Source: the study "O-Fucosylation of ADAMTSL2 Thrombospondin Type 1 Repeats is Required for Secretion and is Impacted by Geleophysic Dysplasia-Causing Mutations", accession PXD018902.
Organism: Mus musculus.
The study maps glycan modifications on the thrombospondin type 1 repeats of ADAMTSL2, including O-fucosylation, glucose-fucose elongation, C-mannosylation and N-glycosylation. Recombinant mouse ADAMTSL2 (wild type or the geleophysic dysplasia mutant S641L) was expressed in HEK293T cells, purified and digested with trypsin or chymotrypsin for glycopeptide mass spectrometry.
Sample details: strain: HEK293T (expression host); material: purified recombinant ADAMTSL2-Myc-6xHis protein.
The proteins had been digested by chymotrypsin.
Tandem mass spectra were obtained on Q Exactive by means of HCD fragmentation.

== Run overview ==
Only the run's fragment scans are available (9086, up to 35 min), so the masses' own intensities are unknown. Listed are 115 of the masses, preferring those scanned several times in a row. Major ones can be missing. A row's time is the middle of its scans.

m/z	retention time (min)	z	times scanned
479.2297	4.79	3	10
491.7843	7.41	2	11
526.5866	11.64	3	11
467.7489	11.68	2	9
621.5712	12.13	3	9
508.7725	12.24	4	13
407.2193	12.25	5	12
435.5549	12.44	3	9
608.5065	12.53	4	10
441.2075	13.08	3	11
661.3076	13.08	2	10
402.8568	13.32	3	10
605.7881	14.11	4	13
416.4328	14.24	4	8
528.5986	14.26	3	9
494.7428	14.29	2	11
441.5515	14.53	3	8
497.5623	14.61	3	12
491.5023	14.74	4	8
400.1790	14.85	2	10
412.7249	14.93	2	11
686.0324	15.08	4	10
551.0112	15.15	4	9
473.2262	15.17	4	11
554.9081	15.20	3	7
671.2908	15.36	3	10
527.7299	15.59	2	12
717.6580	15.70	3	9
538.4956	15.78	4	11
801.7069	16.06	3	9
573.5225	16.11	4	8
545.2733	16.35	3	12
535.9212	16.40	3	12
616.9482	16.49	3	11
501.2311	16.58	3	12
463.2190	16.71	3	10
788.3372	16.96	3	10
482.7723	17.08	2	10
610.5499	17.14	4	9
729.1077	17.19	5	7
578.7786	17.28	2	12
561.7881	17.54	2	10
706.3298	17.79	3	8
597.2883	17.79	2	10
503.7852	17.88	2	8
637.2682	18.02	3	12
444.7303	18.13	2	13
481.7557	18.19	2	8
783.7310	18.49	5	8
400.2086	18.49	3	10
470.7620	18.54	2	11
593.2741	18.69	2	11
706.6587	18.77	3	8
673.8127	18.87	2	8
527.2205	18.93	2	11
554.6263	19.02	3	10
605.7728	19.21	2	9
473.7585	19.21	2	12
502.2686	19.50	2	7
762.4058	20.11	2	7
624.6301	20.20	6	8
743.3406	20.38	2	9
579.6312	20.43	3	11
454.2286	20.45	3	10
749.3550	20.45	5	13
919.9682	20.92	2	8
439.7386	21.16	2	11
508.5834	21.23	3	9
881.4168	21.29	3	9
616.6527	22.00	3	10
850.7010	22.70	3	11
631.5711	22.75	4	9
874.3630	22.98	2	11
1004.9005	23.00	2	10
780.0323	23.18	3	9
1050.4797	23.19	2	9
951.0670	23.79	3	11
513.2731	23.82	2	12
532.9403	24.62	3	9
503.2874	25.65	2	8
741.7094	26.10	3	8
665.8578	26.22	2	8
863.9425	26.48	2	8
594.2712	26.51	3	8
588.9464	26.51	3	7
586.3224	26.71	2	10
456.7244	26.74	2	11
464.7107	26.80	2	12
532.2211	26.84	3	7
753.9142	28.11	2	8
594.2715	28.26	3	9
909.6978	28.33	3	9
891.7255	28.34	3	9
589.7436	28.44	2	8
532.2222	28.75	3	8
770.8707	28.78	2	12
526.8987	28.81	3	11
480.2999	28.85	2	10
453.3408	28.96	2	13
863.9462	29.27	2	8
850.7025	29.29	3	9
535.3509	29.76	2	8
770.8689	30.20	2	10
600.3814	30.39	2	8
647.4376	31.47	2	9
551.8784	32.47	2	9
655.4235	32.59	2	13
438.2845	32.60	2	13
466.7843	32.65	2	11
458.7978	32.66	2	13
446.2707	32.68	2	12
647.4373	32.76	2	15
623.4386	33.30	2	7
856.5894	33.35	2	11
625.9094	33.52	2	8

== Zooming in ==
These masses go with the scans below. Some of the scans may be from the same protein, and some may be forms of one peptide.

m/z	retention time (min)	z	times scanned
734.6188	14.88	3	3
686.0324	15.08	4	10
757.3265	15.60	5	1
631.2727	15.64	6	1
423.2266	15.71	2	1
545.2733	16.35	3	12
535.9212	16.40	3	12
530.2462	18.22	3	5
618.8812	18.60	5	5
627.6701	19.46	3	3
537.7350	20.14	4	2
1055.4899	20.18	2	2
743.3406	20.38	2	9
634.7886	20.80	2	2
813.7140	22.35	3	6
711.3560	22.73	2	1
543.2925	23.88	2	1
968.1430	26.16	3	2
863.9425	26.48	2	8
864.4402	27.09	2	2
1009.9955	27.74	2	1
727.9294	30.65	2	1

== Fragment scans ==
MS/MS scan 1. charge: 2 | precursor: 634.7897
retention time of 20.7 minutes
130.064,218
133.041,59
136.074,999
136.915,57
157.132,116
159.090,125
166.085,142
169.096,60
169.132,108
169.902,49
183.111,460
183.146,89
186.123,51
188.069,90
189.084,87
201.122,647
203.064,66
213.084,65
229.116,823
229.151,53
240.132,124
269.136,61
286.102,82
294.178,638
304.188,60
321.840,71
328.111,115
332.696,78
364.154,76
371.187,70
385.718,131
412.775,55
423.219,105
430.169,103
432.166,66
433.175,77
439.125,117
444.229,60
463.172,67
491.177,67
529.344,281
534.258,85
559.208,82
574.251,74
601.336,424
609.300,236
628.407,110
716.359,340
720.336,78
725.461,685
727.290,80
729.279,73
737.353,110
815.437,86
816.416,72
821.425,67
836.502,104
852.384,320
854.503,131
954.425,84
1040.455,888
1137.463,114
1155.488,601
Putative IDs:
1. LDSTDQWEKF (99%)
Protein: Complement C3 (C3, Q2UVX4, Bos taurus), a common contaminant
Peaks accounted for: [(159.090, "imm W"), (166.085, "y1"), (189.084, "internal ST"), (201.122, "a2"), (203.064, "internal DS"), (229.116, "b2"), (294.178, "y2"), (423.219, "y3"), (430.169, "internal DQW"), (432.166, "internal STDQ"), (559.208, "internal DQWE"), (609.300, "y4"), (720.336, "y5-NH3"), (737.353, "y5"), (852.384, "y6"), (1040.455, "y8"), (1137.463, "y9-H2O"), (1155.488, "y9")]

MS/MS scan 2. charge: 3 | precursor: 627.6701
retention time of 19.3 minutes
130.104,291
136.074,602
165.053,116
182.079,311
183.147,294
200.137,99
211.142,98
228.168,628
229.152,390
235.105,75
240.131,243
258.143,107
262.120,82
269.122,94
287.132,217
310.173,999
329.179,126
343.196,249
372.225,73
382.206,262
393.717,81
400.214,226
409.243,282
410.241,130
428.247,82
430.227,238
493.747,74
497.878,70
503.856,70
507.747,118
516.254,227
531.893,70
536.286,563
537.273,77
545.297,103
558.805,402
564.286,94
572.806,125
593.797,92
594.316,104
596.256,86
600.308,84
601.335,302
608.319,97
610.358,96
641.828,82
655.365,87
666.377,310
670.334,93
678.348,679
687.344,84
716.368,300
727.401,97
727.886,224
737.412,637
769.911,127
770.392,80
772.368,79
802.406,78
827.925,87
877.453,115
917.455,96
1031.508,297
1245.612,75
Putative IDs:
1. KVDSPKN(+0.98)FNIAGTVVKY (95%)
Protein: ADAMTS-like protein 2 (Adamtsl2, Q7TSK7)
Peaks accounted for: [(136.074, "imm Y"), (182.079, "y1"), (211.142, "b2-NH3"), (228.168, "b2"), (240.131, "internal GTV-H2O"), (258.143, "internal GTV"), (310.173, "y2"), (329.179, "internal AGTV"), (343.196, "b3"), (409.243, "y3"), (430.227, "b4"), (507.747, "b9-NH3++"), (516.254, "b9++"), (564.286, "b10-NH3++"), (572.806, "b10++"), (608.319, "b11++"), (655.365, "b6"), (666.377, "y6"), (678.348, "b13-H2O++"), (687.344, "b13++"), (727.886, "b14-H2O++"), (737.412, "y7"), (769.911, "y14++"), (770.392, "b7"), (917.455, "b8"), (1031.508, "b9")]

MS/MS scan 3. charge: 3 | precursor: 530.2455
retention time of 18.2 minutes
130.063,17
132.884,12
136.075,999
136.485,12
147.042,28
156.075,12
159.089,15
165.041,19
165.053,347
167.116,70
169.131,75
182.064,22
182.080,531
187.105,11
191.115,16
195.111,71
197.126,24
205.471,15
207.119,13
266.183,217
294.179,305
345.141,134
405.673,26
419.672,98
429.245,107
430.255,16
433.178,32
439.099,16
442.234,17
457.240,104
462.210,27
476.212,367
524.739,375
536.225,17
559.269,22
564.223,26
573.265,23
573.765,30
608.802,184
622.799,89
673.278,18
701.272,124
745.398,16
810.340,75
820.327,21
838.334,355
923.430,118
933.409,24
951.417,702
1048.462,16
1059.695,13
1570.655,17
Putative IDs:
1. (-17.03)-QSPHMHHLPPVYY (99%)
Protein: ADAMTS-like protein 2 (Adamtsl2, Q7TSK7)
Peaks accounted for: [(136.075, "imm Y"), (167.116, "internal PP-CO"), (169.131, "internal PV-CO"), (182.080, "y1"), (195.111, "internal PP"), (197.126, "internal PV"), (294.179, "internal PPV"), (345.141, "y2"), (419.672, "b7++"), (433.178, "b4"), (457.240, "internal PPVY"), (476.212, "b8++"), (524.739, "b9++"), (536.225, "a5"), (564.223, "b5"), (573.265, "b10++"), (573.765, "b10++ iso1"), (622.799, "b11++"), (673.278, "a6"), (701.272, "b6"), (810.340, "a7"), (820.327, "b7-H2O"), (838.334, "b7"), (933.409, "b8-H2O"), (951.417, "b8"), (1048.462, "b9")]

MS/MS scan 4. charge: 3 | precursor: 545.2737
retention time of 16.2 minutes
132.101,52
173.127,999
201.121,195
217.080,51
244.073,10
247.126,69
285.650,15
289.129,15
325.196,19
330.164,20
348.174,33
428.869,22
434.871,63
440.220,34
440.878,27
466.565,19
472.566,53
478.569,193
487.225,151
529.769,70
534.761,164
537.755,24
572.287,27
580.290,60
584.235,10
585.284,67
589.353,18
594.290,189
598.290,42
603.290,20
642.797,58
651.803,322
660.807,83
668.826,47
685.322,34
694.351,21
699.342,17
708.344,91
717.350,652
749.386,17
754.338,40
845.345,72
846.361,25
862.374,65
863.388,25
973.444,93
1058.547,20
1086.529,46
Putative IDs:
1. TVPARDGTSC(+57.02)KLTDL (99%)
Protein: ADAMTS-like protein 2 (Adamtsl2, Q7TSK7)
Peaks accounted for: [(132.101, "y1"), (173.127, "a2"), (201.121, "b2"), (217.080, "internal TD"), (247.126, "y2"), (289.129, "internal C(+57.02)K"), (325.196, "internal PAR"), (330.164, "y3-H2O"), (348.174, "y3"), (440.220, "internal PARD"), (478.569, "y13+++"), (589.353, "y5"), (598.290, "internal PARDGT"), (668.826, "y12++"), (694.351, "b13++"), (708.344, "y13-H2O++"), (717.350, "y13++"), (749.386, "y6")]

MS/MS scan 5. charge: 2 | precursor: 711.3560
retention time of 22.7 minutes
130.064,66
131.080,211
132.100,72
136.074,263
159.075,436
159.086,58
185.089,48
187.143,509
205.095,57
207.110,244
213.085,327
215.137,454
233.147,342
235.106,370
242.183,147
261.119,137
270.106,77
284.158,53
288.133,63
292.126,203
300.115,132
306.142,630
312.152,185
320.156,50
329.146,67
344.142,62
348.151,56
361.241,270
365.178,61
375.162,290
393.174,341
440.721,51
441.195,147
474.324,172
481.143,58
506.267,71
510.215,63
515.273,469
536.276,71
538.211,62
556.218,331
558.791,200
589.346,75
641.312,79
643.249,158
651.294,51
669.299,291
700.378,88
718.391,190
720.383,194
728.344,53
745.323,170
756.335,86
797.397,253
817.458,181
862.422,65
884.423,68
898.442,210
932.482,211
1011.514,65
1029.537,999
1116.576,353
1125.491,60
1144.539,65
Putative IDs:
1. TGFSPDVEDLKTL (99%)
Protein: Complement C3 (C3, Q2UVX4, Bos taurus), a common contaminant
Peaks accounted for: [(131.080, "a2"), (132.100, "y1"), (159.075, "b2"), (185.089, "internal SP"), (205.095, "internal GF"), (207.110, "internal FS-CO"), (213.085, "internal PD"), (215.137, "y2-H2O"), (233.147, "y2"), (235.106, "internal FS"), (242.183, "internal LK"), (288.133, "b3-H2O"), (292.126, "internal GFS"), (300.115, "internal SPD"), (306.142, "b3"), (312.152, "internal PDV"), (344.142, "internal DVE"), (361.241, "y3"), (365.178, "a4"), (375.162, "b4-H2O"), (393.174, "b4"), (441.195, "internal PDVE"), (474.324, "y4"), (506.267, "y9-H2O++"), (515.273, "y9++"), (556.218, "internal PDVED"), (558.791, "y10++"), (589.346, "y5"), (669.299, "internal PDVEDL"), (700.378, "y6-H2O"), (718.391, "y6"), (817.458, "y7"), (932.482, "y8"), (1029.537, "y9"), (1116.576, "y10")]

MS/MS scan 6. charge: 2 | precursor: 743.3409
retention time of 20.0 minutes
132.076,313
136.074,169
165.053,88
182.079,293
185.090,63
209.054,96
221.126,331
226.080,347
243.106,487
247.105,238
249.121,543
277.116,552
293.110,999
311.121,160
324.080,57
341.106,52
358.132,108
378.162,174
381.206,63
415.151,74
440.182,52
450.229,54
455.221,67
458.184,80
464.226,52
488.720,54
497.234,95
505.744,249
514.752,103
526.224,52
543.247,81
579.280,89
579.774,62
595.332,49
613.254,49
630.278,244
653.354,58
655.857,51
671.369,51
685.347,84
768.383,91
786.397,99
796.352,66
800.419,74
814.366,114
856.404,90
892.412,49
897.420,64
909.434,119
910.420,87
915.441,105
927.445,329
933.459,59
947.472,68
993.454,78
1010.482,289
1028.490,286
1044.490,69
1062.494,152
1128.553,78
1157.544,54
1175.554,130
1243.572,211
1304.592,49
Putative IDs:
1. NQN(+0.98)GKSPSITFEY (99%)
Protein: ADAMTS-like protein 2 (Adamtsl2, Q7TSK7)
Peaks accounted for: [(136.074, "imm Y"), (182.079, "y1"), (185.090, "internal SP"), (221.126, "internal TF-CO"), (226.080, "b2-NH3"), (243.106, "b2"), (249.121, "internal TF"), (277.116, "internal FE"), (293.110, "y2-H2O"), (311.121, "y2"), (341.106, "b3-NH3"), (358.132, "b3"), (378.162, "internal TFE"), (415.151, "b4"), (440.182, "y3-H2O"), (455.221, "b9-H2O++"), (458.184, "y3"), (464.226, "b9++"), (505.744, "b10-H2O++"), (514.752, "b10++"), (526.224, "b5-NH3"), (543.247, "b5"), (579.280, "b11-H2O++"), (579.774, "b11-NH3++"), (613.254, "b6-NH3"), (630.278, "b6"), (796.352, "b8-H2O"), (814.366, "b8"), (856.404, "y7"), (909.434, "b9-H2O"), (910.420, "b9-NH3"), (927.445, "b9"), (1010.482, "b10-H2O"), (1028.490, "b10"), (1128.553, "y10"), (1157.544, "b11-H2O"), (1175.554, "b11"), (1243.572, "y11"), (1304.592, "b12")]

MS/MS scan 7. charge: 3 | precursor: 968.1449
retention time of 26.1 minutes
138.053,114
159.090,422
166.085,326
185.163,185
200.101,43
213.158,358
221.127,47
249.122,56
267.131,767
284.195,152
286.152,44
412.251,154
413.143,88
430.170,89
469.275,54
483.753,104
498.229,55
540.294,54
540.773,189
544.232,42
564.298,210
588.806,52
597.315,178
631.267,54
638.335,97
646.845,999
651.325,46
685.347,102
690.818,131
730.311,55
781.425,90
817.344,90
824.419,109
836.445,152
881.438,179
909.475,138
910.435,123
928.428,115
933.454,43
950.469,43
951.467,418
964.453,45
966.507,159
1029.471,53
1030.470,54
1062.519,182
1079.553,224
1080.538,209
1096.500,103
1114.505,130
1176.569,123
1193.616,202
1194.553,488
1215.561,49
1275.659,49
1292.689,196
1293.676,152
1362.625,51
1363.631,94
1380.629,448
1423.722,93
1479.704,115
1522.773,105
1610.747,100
Putative IDs:
1. IVAQGPTNQGLNVMVWNQN(+0.98)GKSPSITF via the M+1 peak (90%)
Protein: ADAMTS-like protein 2 (Adamtsl2, Q7TSK7)
Peaks accounted for: [(159.090, "imm W"), (166.085, "y1"), (185.163, "a2"), (200.101, "internal AQ"), (213.158, "b2"), (249.122, "y2-H2O"), (267.131, "y2"), (284.195, "b3"), (286.152, "internal VW"), (412.251, "b4"), (469.275, "b5"), (498.229, "internal PTNQG"), (564.298, "y5"), (651.325, "y6"), (836.445, "y8"), (909.475, "b9"), (933.454, "y9-H2O"), (951.467, "y9"), (1193.616, "b12"), (1275.659, "b13-NH3"), (1292.689, "b13"), (1362.625, "y12-NH3"), (1363.631, "y12-NH3 iso1"), (1423.722, "b14")]

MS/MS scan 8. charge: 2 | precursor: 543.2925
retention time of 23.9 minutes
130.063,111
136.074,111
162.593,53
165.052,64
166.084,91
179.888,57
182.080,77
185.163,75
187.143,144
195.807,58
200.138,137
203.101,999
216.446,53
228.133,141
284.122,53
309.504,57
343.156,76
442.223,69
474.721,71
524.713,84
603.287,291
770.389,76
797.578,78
Putative IDs:
1. NLDVSIQLPS (99%)
Protein: Complement C3 (C3, Q2UVX4, Bos taurus), a common contaminant
Peaks accounted for: [(200.138, "a2"), (203.101, "y2"), (228.133, "b2"), (343.156, "b3"), (442.223, "b4"), (770.389, "b7")]

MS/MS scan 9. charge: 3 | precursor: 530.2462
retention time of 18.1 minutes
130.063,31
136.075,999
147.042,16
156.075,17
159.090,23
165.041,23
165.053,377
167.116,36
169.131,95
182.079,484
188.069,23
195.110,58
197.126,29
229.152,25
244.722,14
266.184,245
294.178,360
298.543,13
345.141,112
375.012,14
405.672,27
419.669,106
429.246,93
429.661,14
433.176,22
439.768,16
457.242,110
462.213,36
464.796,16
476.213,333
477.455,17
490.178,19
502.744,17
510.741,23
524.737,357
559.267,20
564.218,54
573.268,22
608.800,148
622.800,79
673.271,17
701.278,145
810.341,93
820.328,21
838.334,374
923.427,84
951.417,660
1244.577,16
Same precursor as scan 3 and at about the same time. Shared peaks include scan 3's b7++, b8, b8++, b9++, b10++, b11++, y1 and y2.
Putative IDs:
1. (-17.03)-QSPHMHHLPPVYY (99%)
Protein: ADAMTS-like protein 2 (Adamtsl2, Q7TSK7)
Peaks accounted for: [(136.075, "imm Y"), (167.116, "internal PP-CO"), (169.131, "internal PV-CO"), (182.079, "y1"), (195.110, "internal PP"), (197.126, "internal PV"), (294.178, "internal PPV"), (345.141, "y2"), (419.669, "b7++"), (433.176, "b4"), (457.242, "internal PPVY"), (476.213, "b8++"), (524.737, "b9++"), (564.218, "b5"), (573.268, "b10++"), (622.800, "b11++"), (701.278, "b6"), (810.341, "a7"), (820.328, "b7-H2O"), (838.334, "b7"), (923.427, "a8"), (951.417, "b8"), (1244.577, "b11")]

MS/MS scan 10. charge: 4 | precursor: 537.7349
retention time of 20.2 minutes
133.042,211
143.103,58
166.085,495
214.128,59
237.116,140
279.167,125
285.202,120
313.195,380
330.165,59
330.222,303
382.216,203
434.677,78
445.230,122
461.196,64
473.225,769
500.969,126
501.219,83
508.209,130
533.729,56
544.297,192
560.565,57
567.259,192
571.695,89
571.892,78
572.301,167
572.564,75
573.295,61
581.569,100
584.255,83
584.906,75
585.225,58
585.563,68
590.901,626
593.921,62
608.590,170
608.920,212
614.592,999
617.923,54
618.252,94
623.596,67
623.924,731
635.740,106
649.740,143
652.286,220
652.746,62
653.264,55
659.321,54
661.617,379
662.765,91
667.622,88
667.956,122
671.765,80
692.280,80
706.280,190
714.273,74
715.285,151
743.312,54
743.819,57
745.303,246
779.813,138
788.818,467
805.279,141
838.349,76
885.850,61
Putative IDs:
1. RGVC(+57.02)VSGKC(+57.02)EPIGC(+57.02)DGVLF with a calcium ion in place of two protons (+37.947 Da); the site is not settled (90%)
Protein: ADAMTS-like protein 2 (Adamtsl2, Q7TSK7)
Peaks accounted for: [(133.042, "imm C(cam)"), (166.085, "y1"), (214.128, "b2"), (237.116, "b4++"), (279.167, "y2"), (285.202, "a3"), (313.195, "b3"), (330.165, "b6++"), (445.230, "a4"), (473.225, "b4"), (567.259, "b10++"), (571.892, "b15+++"), (590.901, "b16+++"), (623.924, "b17+++"), (659.321, "b6"), (661.617, "b18+++"), (745.303, "y13++"), (779.813, "y14-H2O++"), (788.818, "y14++"), (805.279, "y7"), (838.349, "y15++"), (885.850, "b16++")]

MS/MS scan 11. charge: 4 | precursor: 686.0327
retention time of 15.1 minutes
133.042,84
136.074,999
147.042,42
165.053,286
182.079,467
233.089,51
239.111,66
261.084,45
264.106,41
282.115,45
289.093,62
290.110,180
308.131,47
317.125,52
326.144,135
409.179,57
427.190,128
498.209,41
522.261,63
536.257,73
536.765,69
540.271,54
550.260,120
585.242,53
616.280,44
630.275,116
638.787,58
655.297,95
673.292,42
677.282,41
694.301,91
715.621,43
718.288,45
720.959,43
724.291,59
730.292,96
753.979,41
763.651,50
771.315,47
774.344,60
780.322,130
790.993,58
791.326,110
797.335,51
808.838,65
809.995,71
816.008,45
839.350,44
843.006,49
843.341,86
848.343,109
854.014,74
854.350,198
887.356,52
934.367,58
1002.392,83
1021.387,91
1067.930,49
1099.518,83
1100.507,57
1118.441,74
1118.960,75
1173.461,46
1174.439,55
Putative IDs:
1. STHTLDKC(+57.02)GVC(+57.02)QGDGSSC(+57.02)THVTGNY (99%)
Protein: ADAMTS-like protein 2 (Adamtsl2, Q7TSK7)
Peaks accounted for: [(133.042, "imm C(cam)"), (136.074, "imm Y"), (182.079, "y1"), (239.111, "internal TH"), (289.093, "internal C(+57.02)Q"), (308.131, "b3-H2O"), (317.125, "internal C(+57.02)GV"), (326.144, "b3"), (409.179, "b4-H2O"), (427.190, "b4"), (498.209, "internal C(+57.02)THV"), (522.261, "b5-H2O"), (540.271, "b5"), (550.260, "b10++"), (630.275, "b11++"), (655.297, "b6"), (673.292, "y6-NH3"), (694.301, "b12++"), (730.292, "b20+++"), (771.315, "b14-H2O++"), (774.344, "y7-NH3"), (780.322, "b14++"), (808.838, "b15++"), (816.008, "b23+++"), (843.341, "b16-H2O++"), (854.014, "b24+++"), (854.350, "b24+++ iso1"), (887.356, "b17-NH3++"), (934.367, "y8-NH3"), (1021.387, "y9-NH3"), (1099.518, "b10")]

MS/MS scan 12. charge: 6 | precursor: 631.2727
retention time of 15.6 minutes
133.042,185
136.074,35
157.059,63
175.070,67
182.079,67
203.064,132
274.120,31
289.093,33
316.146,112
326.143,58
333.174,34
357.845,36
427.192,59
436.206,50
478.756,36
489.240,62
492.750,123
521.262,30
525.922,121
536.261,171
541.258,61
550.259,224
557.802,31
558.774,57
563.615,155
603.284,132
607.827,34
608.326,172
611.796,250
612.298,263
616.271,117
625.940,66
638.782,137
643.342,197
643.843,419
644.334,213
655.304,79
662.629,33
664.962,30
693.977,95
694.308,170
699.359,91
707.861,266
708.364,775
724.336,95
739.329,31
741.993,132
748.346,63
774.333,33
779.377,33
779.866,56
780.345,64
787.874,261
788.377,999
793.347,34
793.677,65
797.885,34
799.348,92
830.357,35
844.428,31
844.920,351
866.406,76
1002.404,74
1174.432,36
Putative IDs:
1. STHTLDKC(+57.02)GVC(+57.02)QGDGSSC(+57.02)THVTGNYRKGN(+0.98)NHLGY via the M+1 peak (60%)
2. STHTLDKC(+57.02)GVC(+57.02)QGDGSSC(+57.02)THVTGN(+0.98)YRKGNNHLGY via the M+1 peak (15%)
3. STHTLDKC(+57.02)GVC(+57.02)QGDGSSC(+57.02)THVTGNYRKGNN(+0.98)HLGY via the M+1 peak (10%)
Protein: ADAMTS-like protein 2 (Adamtsl2, Q7TSK7)
Peaks accounted for, assuming the first: [(133.042, "imm C(cam)"), (136.074, "imm Y"), (182.079, "y1"), (326.143, "b3"), (427.192, "b4"), (489.240, "y4"), (541.258, "b10-H2O++"), (550.259, "b10++"), (603.284, "y5"), (611.796, "y10++"), (612.298, "y10++ iso1"), (655.304, "b6"), (694.308, "b12++"), (739.329, "y13-NH3++"), (788.377, "y14-H2O++")]

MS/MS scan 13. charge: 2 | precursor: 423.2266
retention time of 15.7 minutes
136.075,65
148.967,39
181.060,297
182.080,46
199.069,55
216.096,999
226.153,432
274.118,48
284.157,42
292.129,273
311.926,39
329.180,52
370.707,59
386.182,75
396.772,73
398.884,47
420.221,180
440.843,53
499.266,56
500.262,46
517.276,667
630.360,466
Putative IDs:
1. NTLC(+57.02)PIK (45%)
Peaks accounted for: [(199.069, "b2-NH3"), (216.096, "b2"), (329.180, "b3"), (499.266, "y4-H2O"), (500.262, "y4-NH3"), (517.276, "y4"), (630.360, "y5")]

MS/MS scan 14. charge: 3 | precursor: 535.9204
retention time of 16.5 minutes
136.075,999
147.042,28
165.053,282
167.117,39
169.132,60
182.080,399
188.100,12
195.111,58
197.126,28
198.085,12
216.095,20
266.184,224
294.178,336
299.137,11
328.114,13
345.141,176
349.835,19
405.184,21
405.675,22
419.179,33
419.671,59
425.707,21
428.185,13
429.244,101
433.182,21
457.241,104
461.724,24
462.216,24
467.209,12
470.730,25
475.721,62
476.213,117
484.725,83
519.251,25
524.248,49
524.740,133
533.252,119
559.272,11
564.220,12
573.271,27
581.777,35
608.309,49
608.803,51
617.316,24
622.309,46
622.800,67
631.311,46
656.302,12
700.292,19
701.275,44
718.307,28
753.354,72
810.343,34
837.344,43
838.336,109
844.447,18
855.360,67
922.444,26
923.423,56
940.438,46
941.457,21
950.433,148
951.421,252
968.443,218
Relative to scan 9, this peptide measures about 17.02 Da heavier. Shared peaks include scan 9's y1 and y2. Moved by the same mass, divided by the ion's charge: that scan's b6 to 718.307, b7 to 855.360, b7++ to 428.185, b8 to 968.443, b8++ to 484.725.
Putative IDs:
1. QSPHMHHLPPVYY (99%)
Protein: ADAMTS-like protein 2 (Adamtsl2, Q7TSK7)
Peaks accounted for: [(136.075, "imm Y"), (167.117, "internal PP-CO"), (169.132, "internal PV-CO"), (182.080, "y1"), (188.100, "a2"), (195.111, "internal PP"), (197.126, "internal PV"), (198.085, "b2-H2O"), (216.095, "b2"), (294.178, "internal PPV"), (345.141, "y2"), (419.179, "b7-H2O++"), (419.671, "b7-NH3++"), (428.185, "b7++"), (433.182, "b4-NH3"), (457.241, "internal PPVY"), (475.721, "b8-H2O++"), (476.213, "b8-NH3++"), (484.725, "b8++"), (524.248, "b9-H2O++"), (524.740, "b9-NH3++"), (533.252, "b9++"), (564.220, "b5-NH3"), (581.777, "b10++"), (622.309, "b11-H2O++"), (622.800, "b11-NH3++"), (631.311, "b11++"), (700.292, "b6-H2O"), (701.275, "b6-NH3"), (718.307, "b6"), (753.354, "internal PHMHHL"), (837.344, "b7-H2O"), (838.336, "b7-NH3"), (855.360, "b7"), (950.433, "b8-H2O"), (951.421, "b8-NH3"), (968.443, "b8")]

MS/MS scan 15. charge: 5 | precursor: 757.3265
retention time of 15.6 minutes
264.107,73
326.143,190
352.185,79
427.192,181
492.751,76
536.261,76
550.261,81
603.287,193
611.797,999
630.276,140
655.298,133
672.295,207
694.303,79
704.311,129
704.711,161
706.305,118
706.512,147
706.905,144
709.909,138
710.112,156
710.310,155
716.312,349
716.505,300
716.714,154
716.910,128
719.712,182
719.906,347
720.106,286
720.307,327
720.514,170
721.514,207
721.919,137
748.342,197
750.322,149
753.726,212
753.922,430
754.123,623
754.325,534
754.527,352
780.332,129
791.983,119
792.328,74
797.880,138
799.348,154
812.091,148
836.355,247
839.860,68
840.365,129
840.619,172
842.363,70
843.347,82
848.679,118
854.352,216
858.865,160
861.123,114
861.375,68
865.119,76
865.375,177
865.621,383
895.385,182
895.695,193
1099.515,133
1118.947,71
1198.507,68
Putative IDs:
1. STHTLDKC(+57.02)GVC(+57.02)QGDGSSC(+57.02)THVTGNYRKGN(+0.98)NHLGY via the M+1 peak (55%)
2. STHTLDKC(+57.02)GVC(+57.02)QGDGSSC(+57.02)THVTGN(+0.98)YRKGNNHLGY via the M+1 peak (20%)
3. STHTLDKC(+57.02)GVC(+57.02)QGDGSSC(+57.02)THVTGNYRKGNN(+0.98)HLGY via the M+1 peak (10%)
4. STHTLDKC(+57.02)GVC(+57.02)QGDGSSC(+57.02)THVTGNYRKGNNHLGY via the M+2 peak (5%)
Either deamidation, or the instrument picked a heavier isotope.
Protein: ADAMTS-like protein 2 (Adamtsl2, Q7TSK7)
Peaks accounted for, assuming the first: [(326.143, "b3"), (352.185, "y3"), (427.192, "b4"), (550.261, "b10++"), (603.287, "y5"), (611.797, "y10++"), (630.276, "b11++"), (655.298, "b6"), (694.303, "b12++"), (753.726, "precursor-NH3^5"), (753.922, "precursor-NH3^5 iso1"), (754.123, "precursor-NH3^5 iso2"), (754.325, "precursor-NH3^5 iso3"), (780.332, "b14++"), (843.347, "b16-H2O++"), (1099.515, "b10"), (1198.507, "y32+++")]

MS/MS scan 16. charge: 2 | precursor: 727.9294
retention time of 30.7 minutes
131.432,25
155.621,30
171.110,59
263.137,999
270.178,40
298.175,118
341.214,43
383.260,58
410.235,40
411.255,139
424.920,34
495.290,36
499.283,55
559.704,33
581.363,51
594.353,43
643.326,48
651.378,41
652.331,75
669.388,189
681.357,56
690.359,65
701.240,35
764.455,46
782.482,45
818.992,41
Putative IDs:
1. AVVASALGIPSLLPF (99%)
Protein: Splicing factor 3B subunit 1 (Sf3b1, Q99NB9)
Peaks accounted for: [(171.110, "b2"), (263.137, "y2"), (270.178, "b3"), (298.175, "internal IPS"), (341.214, "b4"), (410.235, "b5-H2O"), (411.255, "internal IPSL"), (499.283, "b6"), (594.353, "b7-H2O"), (651.378, "b8-H2O"), (669.388, "b8"), (764.455, "b9-H2O")]

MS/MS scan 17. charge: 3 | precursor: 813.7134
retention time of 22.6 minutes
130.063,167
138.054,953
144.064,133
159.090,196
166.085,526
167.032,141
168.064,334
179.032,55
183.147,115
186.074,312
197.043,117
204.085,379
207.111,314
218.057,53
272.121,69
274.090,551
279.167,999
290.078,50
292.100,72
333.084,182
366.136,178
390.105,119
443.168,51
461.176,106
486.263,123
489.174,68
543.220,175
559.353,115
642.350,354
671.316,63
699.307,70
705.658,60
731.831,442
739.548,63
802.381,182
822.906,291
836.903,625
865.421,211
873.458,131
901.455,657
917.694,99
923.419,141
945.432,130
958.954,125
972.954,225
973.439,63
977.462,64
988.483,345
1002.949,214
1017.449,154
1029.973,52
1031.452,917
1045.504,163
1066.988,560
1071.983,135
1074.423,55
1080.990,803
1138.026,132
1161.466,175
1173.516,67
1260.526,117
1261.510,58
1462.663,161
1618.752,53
Relative to scan 10, the neutral mass is about 291.21 Da heavier. The peaks in common include scan 10's y1 and y2. Moved by the same mass, divided by the ion's charge: that scan's b16++ to 1031.452 (b19++ here).
Putative IDs:
1. TDLRGVC(+57.02)VSGKC(+57.02)EPIGC(+57.02)DGVLF (99%)
Protein: ADAMTS-like protein 2 (Adamtsl2, Q7TSK7)
Peaks accounted for: [(166.085, "y1"), (218.057, "internal GC(+57.02)"), (272.121, "internal DGV"), (279.167, "y2"), (290.078, "internal C(+57.02)E"), (333.084, "internal GC(+57.02)D"), (390.105, "internal GC(+57.02)DG"), (486.263, "b4"), (543.220, "internal PIGC(+57.02)D"), (642.350, "b6"), (731.831, "b13++"), (802.381, "b7"), (836.903, "b15++"), (865.421, "b16++"), (873.458, "a8"), (901.455, "b8"), (945.432, "b17++"), (977.462, "y9"), (988.483, "b9"), (1002.949, "b18++"), (1031.452, "b19++"), (1045.504, "b10"), (1071.983, "b20-H2O++"), (1080.990, "b20++"), (1462.663, "b13")]

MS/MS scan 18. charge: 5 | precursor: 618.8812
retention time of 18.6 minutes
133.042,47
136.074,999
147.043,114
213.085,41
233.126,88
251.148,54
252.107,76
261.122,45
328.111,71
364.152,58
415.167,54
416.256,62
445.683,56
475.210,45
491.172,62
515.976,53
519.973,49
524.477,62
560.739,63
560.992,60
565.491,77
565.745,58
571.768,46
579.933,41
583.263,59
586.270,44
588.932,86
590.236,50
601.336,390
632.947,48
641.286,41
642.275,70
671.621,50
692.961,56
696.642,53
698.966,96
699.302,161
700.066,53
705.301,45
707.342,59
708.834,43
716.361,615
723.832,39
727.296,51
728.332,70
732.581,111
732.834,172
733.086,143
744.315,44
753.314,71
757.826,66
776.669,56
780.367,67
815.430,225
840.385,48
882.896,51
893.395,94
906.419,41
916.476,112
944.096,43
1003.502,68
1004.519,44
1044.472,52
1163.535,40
Putative IDs:
1. YPDDYVHISSKPC(+57.02)DLHC(+57.02)STVDGQRQL (99%)
Protein: ADAMTS-like protein 2 (Adamtsl2, Q7TSK7)
Peaks accounted for: [(133.042, "imm C(cam)"), (136.074, "imm Y"), (213.085, "internal PD"), (233.126, "a2"), (251.148, "internal HI"), (261.122, "b2"), (328.111, "internal PDD"), (416.256, "y3"), (445.683, "b7++"), (491.172, "b4"), (586.270, "y25^5"), (590.236, "internal PDDYV"), (601.336, "y5"), (707.342, "y12++"), (716.361, "y6"), (727.296, "internal PDDYVH"), (815.430, "y7"), (893.395, "y15++"), (916.476, "y8"), (944.096, "y24+++"), (1003.502, "y9"), (1044.472, "y18++"), (1163.535, "y10")]

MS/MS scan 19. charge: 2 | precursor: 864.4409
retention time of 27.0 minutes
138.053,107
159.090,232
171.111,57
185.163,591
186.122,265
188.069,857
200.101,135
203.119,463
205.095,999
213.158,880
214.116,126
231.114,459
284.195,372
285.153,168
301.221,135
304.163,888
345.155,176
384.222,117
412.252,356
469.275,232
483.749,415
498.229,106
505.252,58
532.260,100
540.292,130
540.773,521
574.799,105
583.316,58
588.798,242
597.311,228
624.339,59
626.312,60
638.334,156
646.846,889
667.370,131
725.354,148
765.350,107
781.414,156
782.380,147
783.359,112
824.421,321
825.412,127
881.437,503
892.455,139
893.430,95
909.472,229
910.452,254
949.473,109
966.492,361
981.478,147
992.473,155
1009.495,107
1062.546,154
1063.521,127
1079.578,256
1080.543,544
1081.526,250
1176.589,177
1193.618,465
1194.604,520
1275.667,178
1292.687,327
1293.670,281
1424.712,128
Putative IDs:
1. IVAQGPTNQGLNVMVW via the M+1 peak (90%)
Protein: ADAMTS-like protein 2 (Adamtsl2, Q7TSK7)
Peaks accounted for: [(159.090, "imm W"), (171.111, "internal VA"), (185.163, "a2"), (186.122, "internal NV-CO"), (200.101, "internal AQ"), (203.119, "internal VM-CO"), (205.095, "y1"), (213.158, "b2"), (214.116, "internal NV"), (231.114, "internal VM"), (284.195, "b3"), (285.153, "internal GLN"), (304.163, "y2"), (345.155, "internal NVM"), (384.222, "internal GLNV"), (412.252, "b4"), (469.275, "b5"), (498.229, "internal PTNQG"), (667.370, "b7"), (781.414, "b8"), (909.472, "b9"), (949.473, "b10-NH3"), (966.492, "b10"), (1062.546, "b11-NH3"), (1079.578, "b11"), (1176.589, "b12-NH3"), (1193.618, "b12"), (1275.667, "b13-NH3"), (1292.687, "b13")]

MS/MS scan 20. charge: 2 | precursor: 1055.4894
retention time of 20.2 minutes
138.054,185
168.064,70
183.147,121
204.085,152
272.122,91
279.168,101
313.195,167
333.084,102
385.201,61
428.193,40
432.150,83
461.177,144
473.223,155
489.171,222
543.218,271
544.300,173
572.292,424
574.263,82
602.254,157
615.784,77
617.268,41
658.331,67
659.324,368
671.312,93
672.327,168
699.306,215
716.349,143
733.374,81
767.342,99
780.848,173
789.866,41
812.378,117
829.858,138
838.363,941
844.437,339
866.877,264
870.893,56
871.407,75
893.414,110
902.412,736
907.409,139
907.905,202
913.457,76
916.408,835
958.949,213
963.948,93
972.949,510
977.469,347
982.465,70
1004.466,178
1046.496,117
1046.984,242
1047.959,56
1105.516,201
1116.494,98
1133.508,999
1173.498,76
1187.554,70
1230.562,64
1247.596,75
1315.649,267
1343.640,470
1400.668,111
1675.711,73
Compared with scan 10, the neutral mass is about 37.95 Da lighter. The peaks in common include that scan's b3, b4, b6 and y2. Moved by the same mass, divided by the ion's charge: that scan's b16++ to 866.877.
Putative IDs:
1. RGVC(+57.02)VSGKC(+57.02)EPIGC(+57.02)DGVLF (99%)
Protein: ADAMTS-like protein 2 (Adamtsl2, Q7TSK7)
Peaks accounted for: [(272.122, "internal DGV"), (279.168, "y2"), (313.195, "b3"), (333.084, "internal GC(+57.02)D"), (428.193, "internal PIGC(+57.02)"), (432.150, "internal C(+57.02)DGV"), (473.223, "b4"), (543.218, "internal PIGC(+57.02)D"), (544.300, "a5"), (572.292, "b5"), (615.784, "b11++"), (659.324, "b6"), (672.327, "b12++"), (716.349, "b7"), (780.848, "b14++"), (829.858, "b15-NH3++"), (838.363, "b15++"), (844.437, "b8"), (866.877, "b16++"), (907.409, "b17-H2O++"), (907.905, "b17-H2O++ iso1"), (916.408, "b17++"), (963.948, "b18-H2O++"), (972.949, "b18++"), (977.469, "y9"), (1004.466, "b9"), (1046.984, "precursor-NH3++"), (1105.516, "a10"), (1133.508, "b10"), (1230.562, "b11"), (1315.649, "a12"), (1343.640, "b12"), (1400.668, "b13"), (1675.711, "b15")]

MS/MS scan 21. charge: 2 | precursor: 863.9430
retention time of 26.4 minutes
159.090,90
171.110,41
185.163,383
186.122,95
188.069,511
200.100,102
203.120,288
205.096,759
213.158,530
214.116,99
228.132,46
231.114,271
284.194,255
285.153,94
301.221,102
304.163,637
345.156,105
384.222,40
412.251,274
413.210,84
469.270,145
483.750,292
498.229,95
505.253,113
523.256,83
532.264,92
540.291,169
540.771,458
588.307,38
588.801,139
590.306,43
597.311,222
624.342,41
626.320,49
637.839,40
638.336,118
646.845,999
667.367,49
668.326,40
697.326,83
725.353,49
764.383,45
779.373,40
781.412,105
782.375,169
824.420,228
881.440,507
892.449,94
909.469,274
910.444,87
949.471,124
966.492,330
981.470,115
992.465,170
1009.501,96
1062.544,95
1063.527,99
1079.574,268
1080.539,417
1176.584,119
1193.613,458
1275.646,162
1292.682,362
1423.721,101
Putative IDs:
1. IVAQGPTNQGLNVMVW (99%)
Protein: ADAMTS-like protein 2 (Adamtsl2, Q7TSK7)
Peaks accounted for: [(159.090, "imm W"), (171.110, "internal VA"), (185.163, "a2"), (186.122, "internal NV-CO"), (200.100, "internal AQ"), (203.120, "internal VM-CO"), (205.096, "y1"), (213.158, "b2"), (214.116, "internal NV"), (228.132, "internal LN"), (231.114, "internal VM"), (284.194, "b3"), (285.153, "internal GLN"), (304.163, "y2"), (345.156, "internal NVM"), (384.222, "internal GLNV"), (412.251, "b4"), (413.210, "internal NQGL"), (469.270, "b5"), (498.229, "internal PTNQG"), (667.367, "b7"), (764.383, "b8-NH3"), (781.412, "b8"), (892.449, "b9-NH3"), (909.469, "b9"), (949.471, "b10-NH3"), (966.492, "b10"), (1062.544, "b11-NH3"), (1079.574, "b11"), (1176.584, "b12-NH3"), (1193.613, "b12"), (1275.646, "b13-NH3"), (1292.682, "b13"), (1423.721, "b14")]

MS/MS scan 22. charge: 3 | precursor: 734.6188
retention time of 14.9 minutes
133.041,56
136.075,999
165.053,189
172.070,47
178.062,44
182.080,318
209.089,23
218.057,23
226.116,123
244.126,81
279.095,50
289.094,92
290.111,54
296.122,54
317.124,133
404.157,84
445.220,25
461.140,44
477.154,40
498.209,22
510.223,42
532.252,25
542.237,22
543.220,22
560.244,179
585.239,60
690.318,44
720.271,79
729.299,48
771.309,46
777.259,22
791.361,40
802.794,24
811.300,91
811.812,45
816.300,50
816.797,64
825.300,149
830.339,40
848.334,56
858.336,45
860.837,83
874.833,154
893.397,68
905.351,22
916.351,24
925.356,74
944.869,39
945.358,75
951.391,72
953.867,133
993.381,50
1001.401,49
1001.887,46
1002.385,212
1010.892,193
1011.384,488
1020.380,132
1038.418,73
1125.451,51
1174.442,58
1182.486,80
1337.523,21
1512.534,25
Putative IDs:
1. DKC(+57.02)GVC(+57.02)QGDGSSC(+57.02)THVTGNY (99%)
Protein: ADAMTS-like protein 2 (Adamtsl2, Q7TSK7)
Peaks accounted for: [(133.041, "imm C(cam)"), (136.075, "imm Y"), (172.070, "internal GN"), (182.080, "y1"), (218.057, "internal C(+57.02)G"), (226.116, "b2-H2O"), (244.126, "b2"), (279.095, "y2-NH3"), (289.094, "internal C(+57.02)Q"), (296.122, "y2"), (317.124, "internal C(+57.02)GV"), (404.157, "b3"), (445.220, "internal KC(+57.02)GV"), (461.140, "internal C(+57.02)QGD"), (477.154, "internal C(+57.02)GVC(+57.02)"), (498.209, "internal C(+57.02)THV"), (532.252, "a5"), (542.237, "b5-H2O"), (543.220, "b5-NH3"), (560.244, "b5"), (690.318, "y6"), (720.271, "b6"), (791.361, "y7"), (816.300, "b15-H2O++"), (816.797, "b15-NH3++"), (825.300, "b15++"), (848.334, "b7"), (874.833, "b16++"), (905.351, "b8"), (916.351, "b17-H2O++"), (925.356, "b17++"), (944.869, "b18-H2O++"), (945.358, "b18-NH3++"), (951.391, "y8"), (953.867, "b18++"), (1001.887, "b19-H2O++"), (1010.892, "b19++"), (1020.380, "b9"), (1038.418, "y9"), (1125.451, "y10"), (1182.486, "y11"), (1512.534, "b14")]

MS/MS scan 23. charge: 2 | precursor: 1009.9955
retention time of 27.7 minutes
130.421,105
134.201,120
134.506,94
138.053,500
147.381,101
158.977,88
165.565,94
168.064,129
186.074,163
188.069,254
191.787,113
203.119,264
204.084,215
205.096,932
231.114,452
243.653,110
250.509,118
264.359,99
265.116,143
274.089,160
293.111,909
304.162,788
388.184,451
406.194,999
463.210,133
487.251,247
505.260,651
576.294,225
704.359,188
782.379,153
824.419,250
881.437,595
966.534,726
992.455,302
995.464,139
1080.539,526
Relative to scan 21, the neutral mass is about 292.11 Da heavier. Recurring here: that scan's y1 and y2. Moved by the same mass: scan 21's b2 to 505.260 (b4 here), b3 to 576.294 (b5 here), b4 to 704.359 (b6 here).
Putative IDs:
1. EYIVAQGPTNQGLNVMVW (90%)
Protein: ADAMTS-like protein 2 (Adamtsl2, Q7TSK7)
Peaks accounted for: [(203.119, "internal VM-CO"), (205.096, "y1"), (231.114, "internal VM"), (265.116, "a2"), (293.111, "b2"), (304.162, "y2"), (388.184, "b3-H2O"), (406.194, "b3"), (487.251, "b4-H2O"), (505.260, "b4"), (576.294, "b5"), (704.359, "b6")]

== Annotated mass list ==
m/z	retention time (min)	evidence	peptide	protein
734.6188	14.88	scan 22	DKC(+57.02)GVC(+57.02)QGDGSSC(+57.02)THVTGNY	Adamtsl2
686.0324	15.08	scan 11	STHTLDKC(+57.02)GVC(+57.02)QGDGSSC(+57.02)THVTGNY	Adamtsl2
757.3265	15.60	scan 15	STHTLDKC(+57.02)GVC(+57.02)QGDGSSC(+57.02)THVTGNYRKGN(+0.98)NHLGY via the M+1 peak (uncertain)	Adamtsl2
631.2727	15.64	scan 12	STHTLDKC(+57.02)GVC(+57.02)QGDGSSC(+57.02)THVTGNYRKGN(+0.98)NHLGY via the M+1 peak (uncertain)	Adamtsl2
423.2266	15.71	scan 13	NTLC(+57.02)PIK (only a guess)	-
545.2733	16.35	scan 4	TVPARDGTSC(+57.02)KLTDL	Adamtsl2
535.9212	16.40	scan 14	QSPHMHHLPPVYY	Adamtsl2
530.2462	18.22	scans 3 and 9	(-17.03)-QSPHMHHLPPVYY	Adamtsl2
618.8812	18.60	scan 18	YPDDYVHISSKPC(+57.02)DLHC(+57.02)STVDGQRQL	Adamtsl2
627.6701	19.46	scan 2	KVDSPKN(+0.98)FNIAGTVVKY	Adamtsl2
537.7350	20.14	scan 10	RGVC(+57.02)VSGKC(+57.02)EPIGC(+57.02)DGVLF with a calcium ion in place of two protons (+37.947 Da) (unlocalised)	Adamtsl2
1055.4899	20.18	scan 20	RGVC(+57.02)VSGKC(+57.02)EPIGC(+57.02)DGVLF	Adamtsl2
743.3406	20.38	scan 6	NQN(+0.98)GKSPSITFEY	Adamtsl2
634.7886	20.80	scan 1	LDSTDQWEKF	C3 of Bos taurus, a contaminant
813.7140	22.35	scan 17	TDLRGVC(+57.02)VSGKC(+57.02)EPIGC(+57.02)DGVLF	Adamtsl2
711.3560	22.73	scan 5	TGFSPDVEDLKTL	C3 of Bos taurus, a contaminant
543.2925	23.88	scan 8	NLDVSIQLPS	C3 of Bos taurus, a contaminant
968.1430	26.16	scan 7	IVAQGPTNQGLNVMVWNQN(+0.98)GKSPSITF via the M+1 peak	Adamtsl2
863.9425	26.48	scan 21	IVAQGPTNQGLNVMVW	Adamtsl2
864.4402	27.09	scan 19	IVAQGPTNQGLNVMVW via the M+1 peak	Adamtsl2
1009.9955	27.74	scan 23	EYIVAQGPTNQGLNVMVW	Adamtsl2
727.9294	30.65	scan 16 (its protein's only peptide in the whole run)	AVVASALGIPSLLPF	Sf3b1 (rests on one peptide)

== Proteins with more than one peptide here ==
- Scans 1, 5 and 8: 3 peptides of Complement C3 (C3, Q2UVX4, Bos taurus), a common contaminant. These scans cover residues 1027-1036, 1292-1301 and 1408-1420 of its 1661 residues.
- Scans 2, 3, 4, 6, 7, 9, 10, 11, 12, 14, 15, 17, 18, 19, 20, 21, 22 and 23: 13 peptides of ADAMTS-like protein 2 (Adamtsl2, Q7TSK7). These scans cover residues 136-229, 270-286, 298-328 and 332-344 of its 957 residues.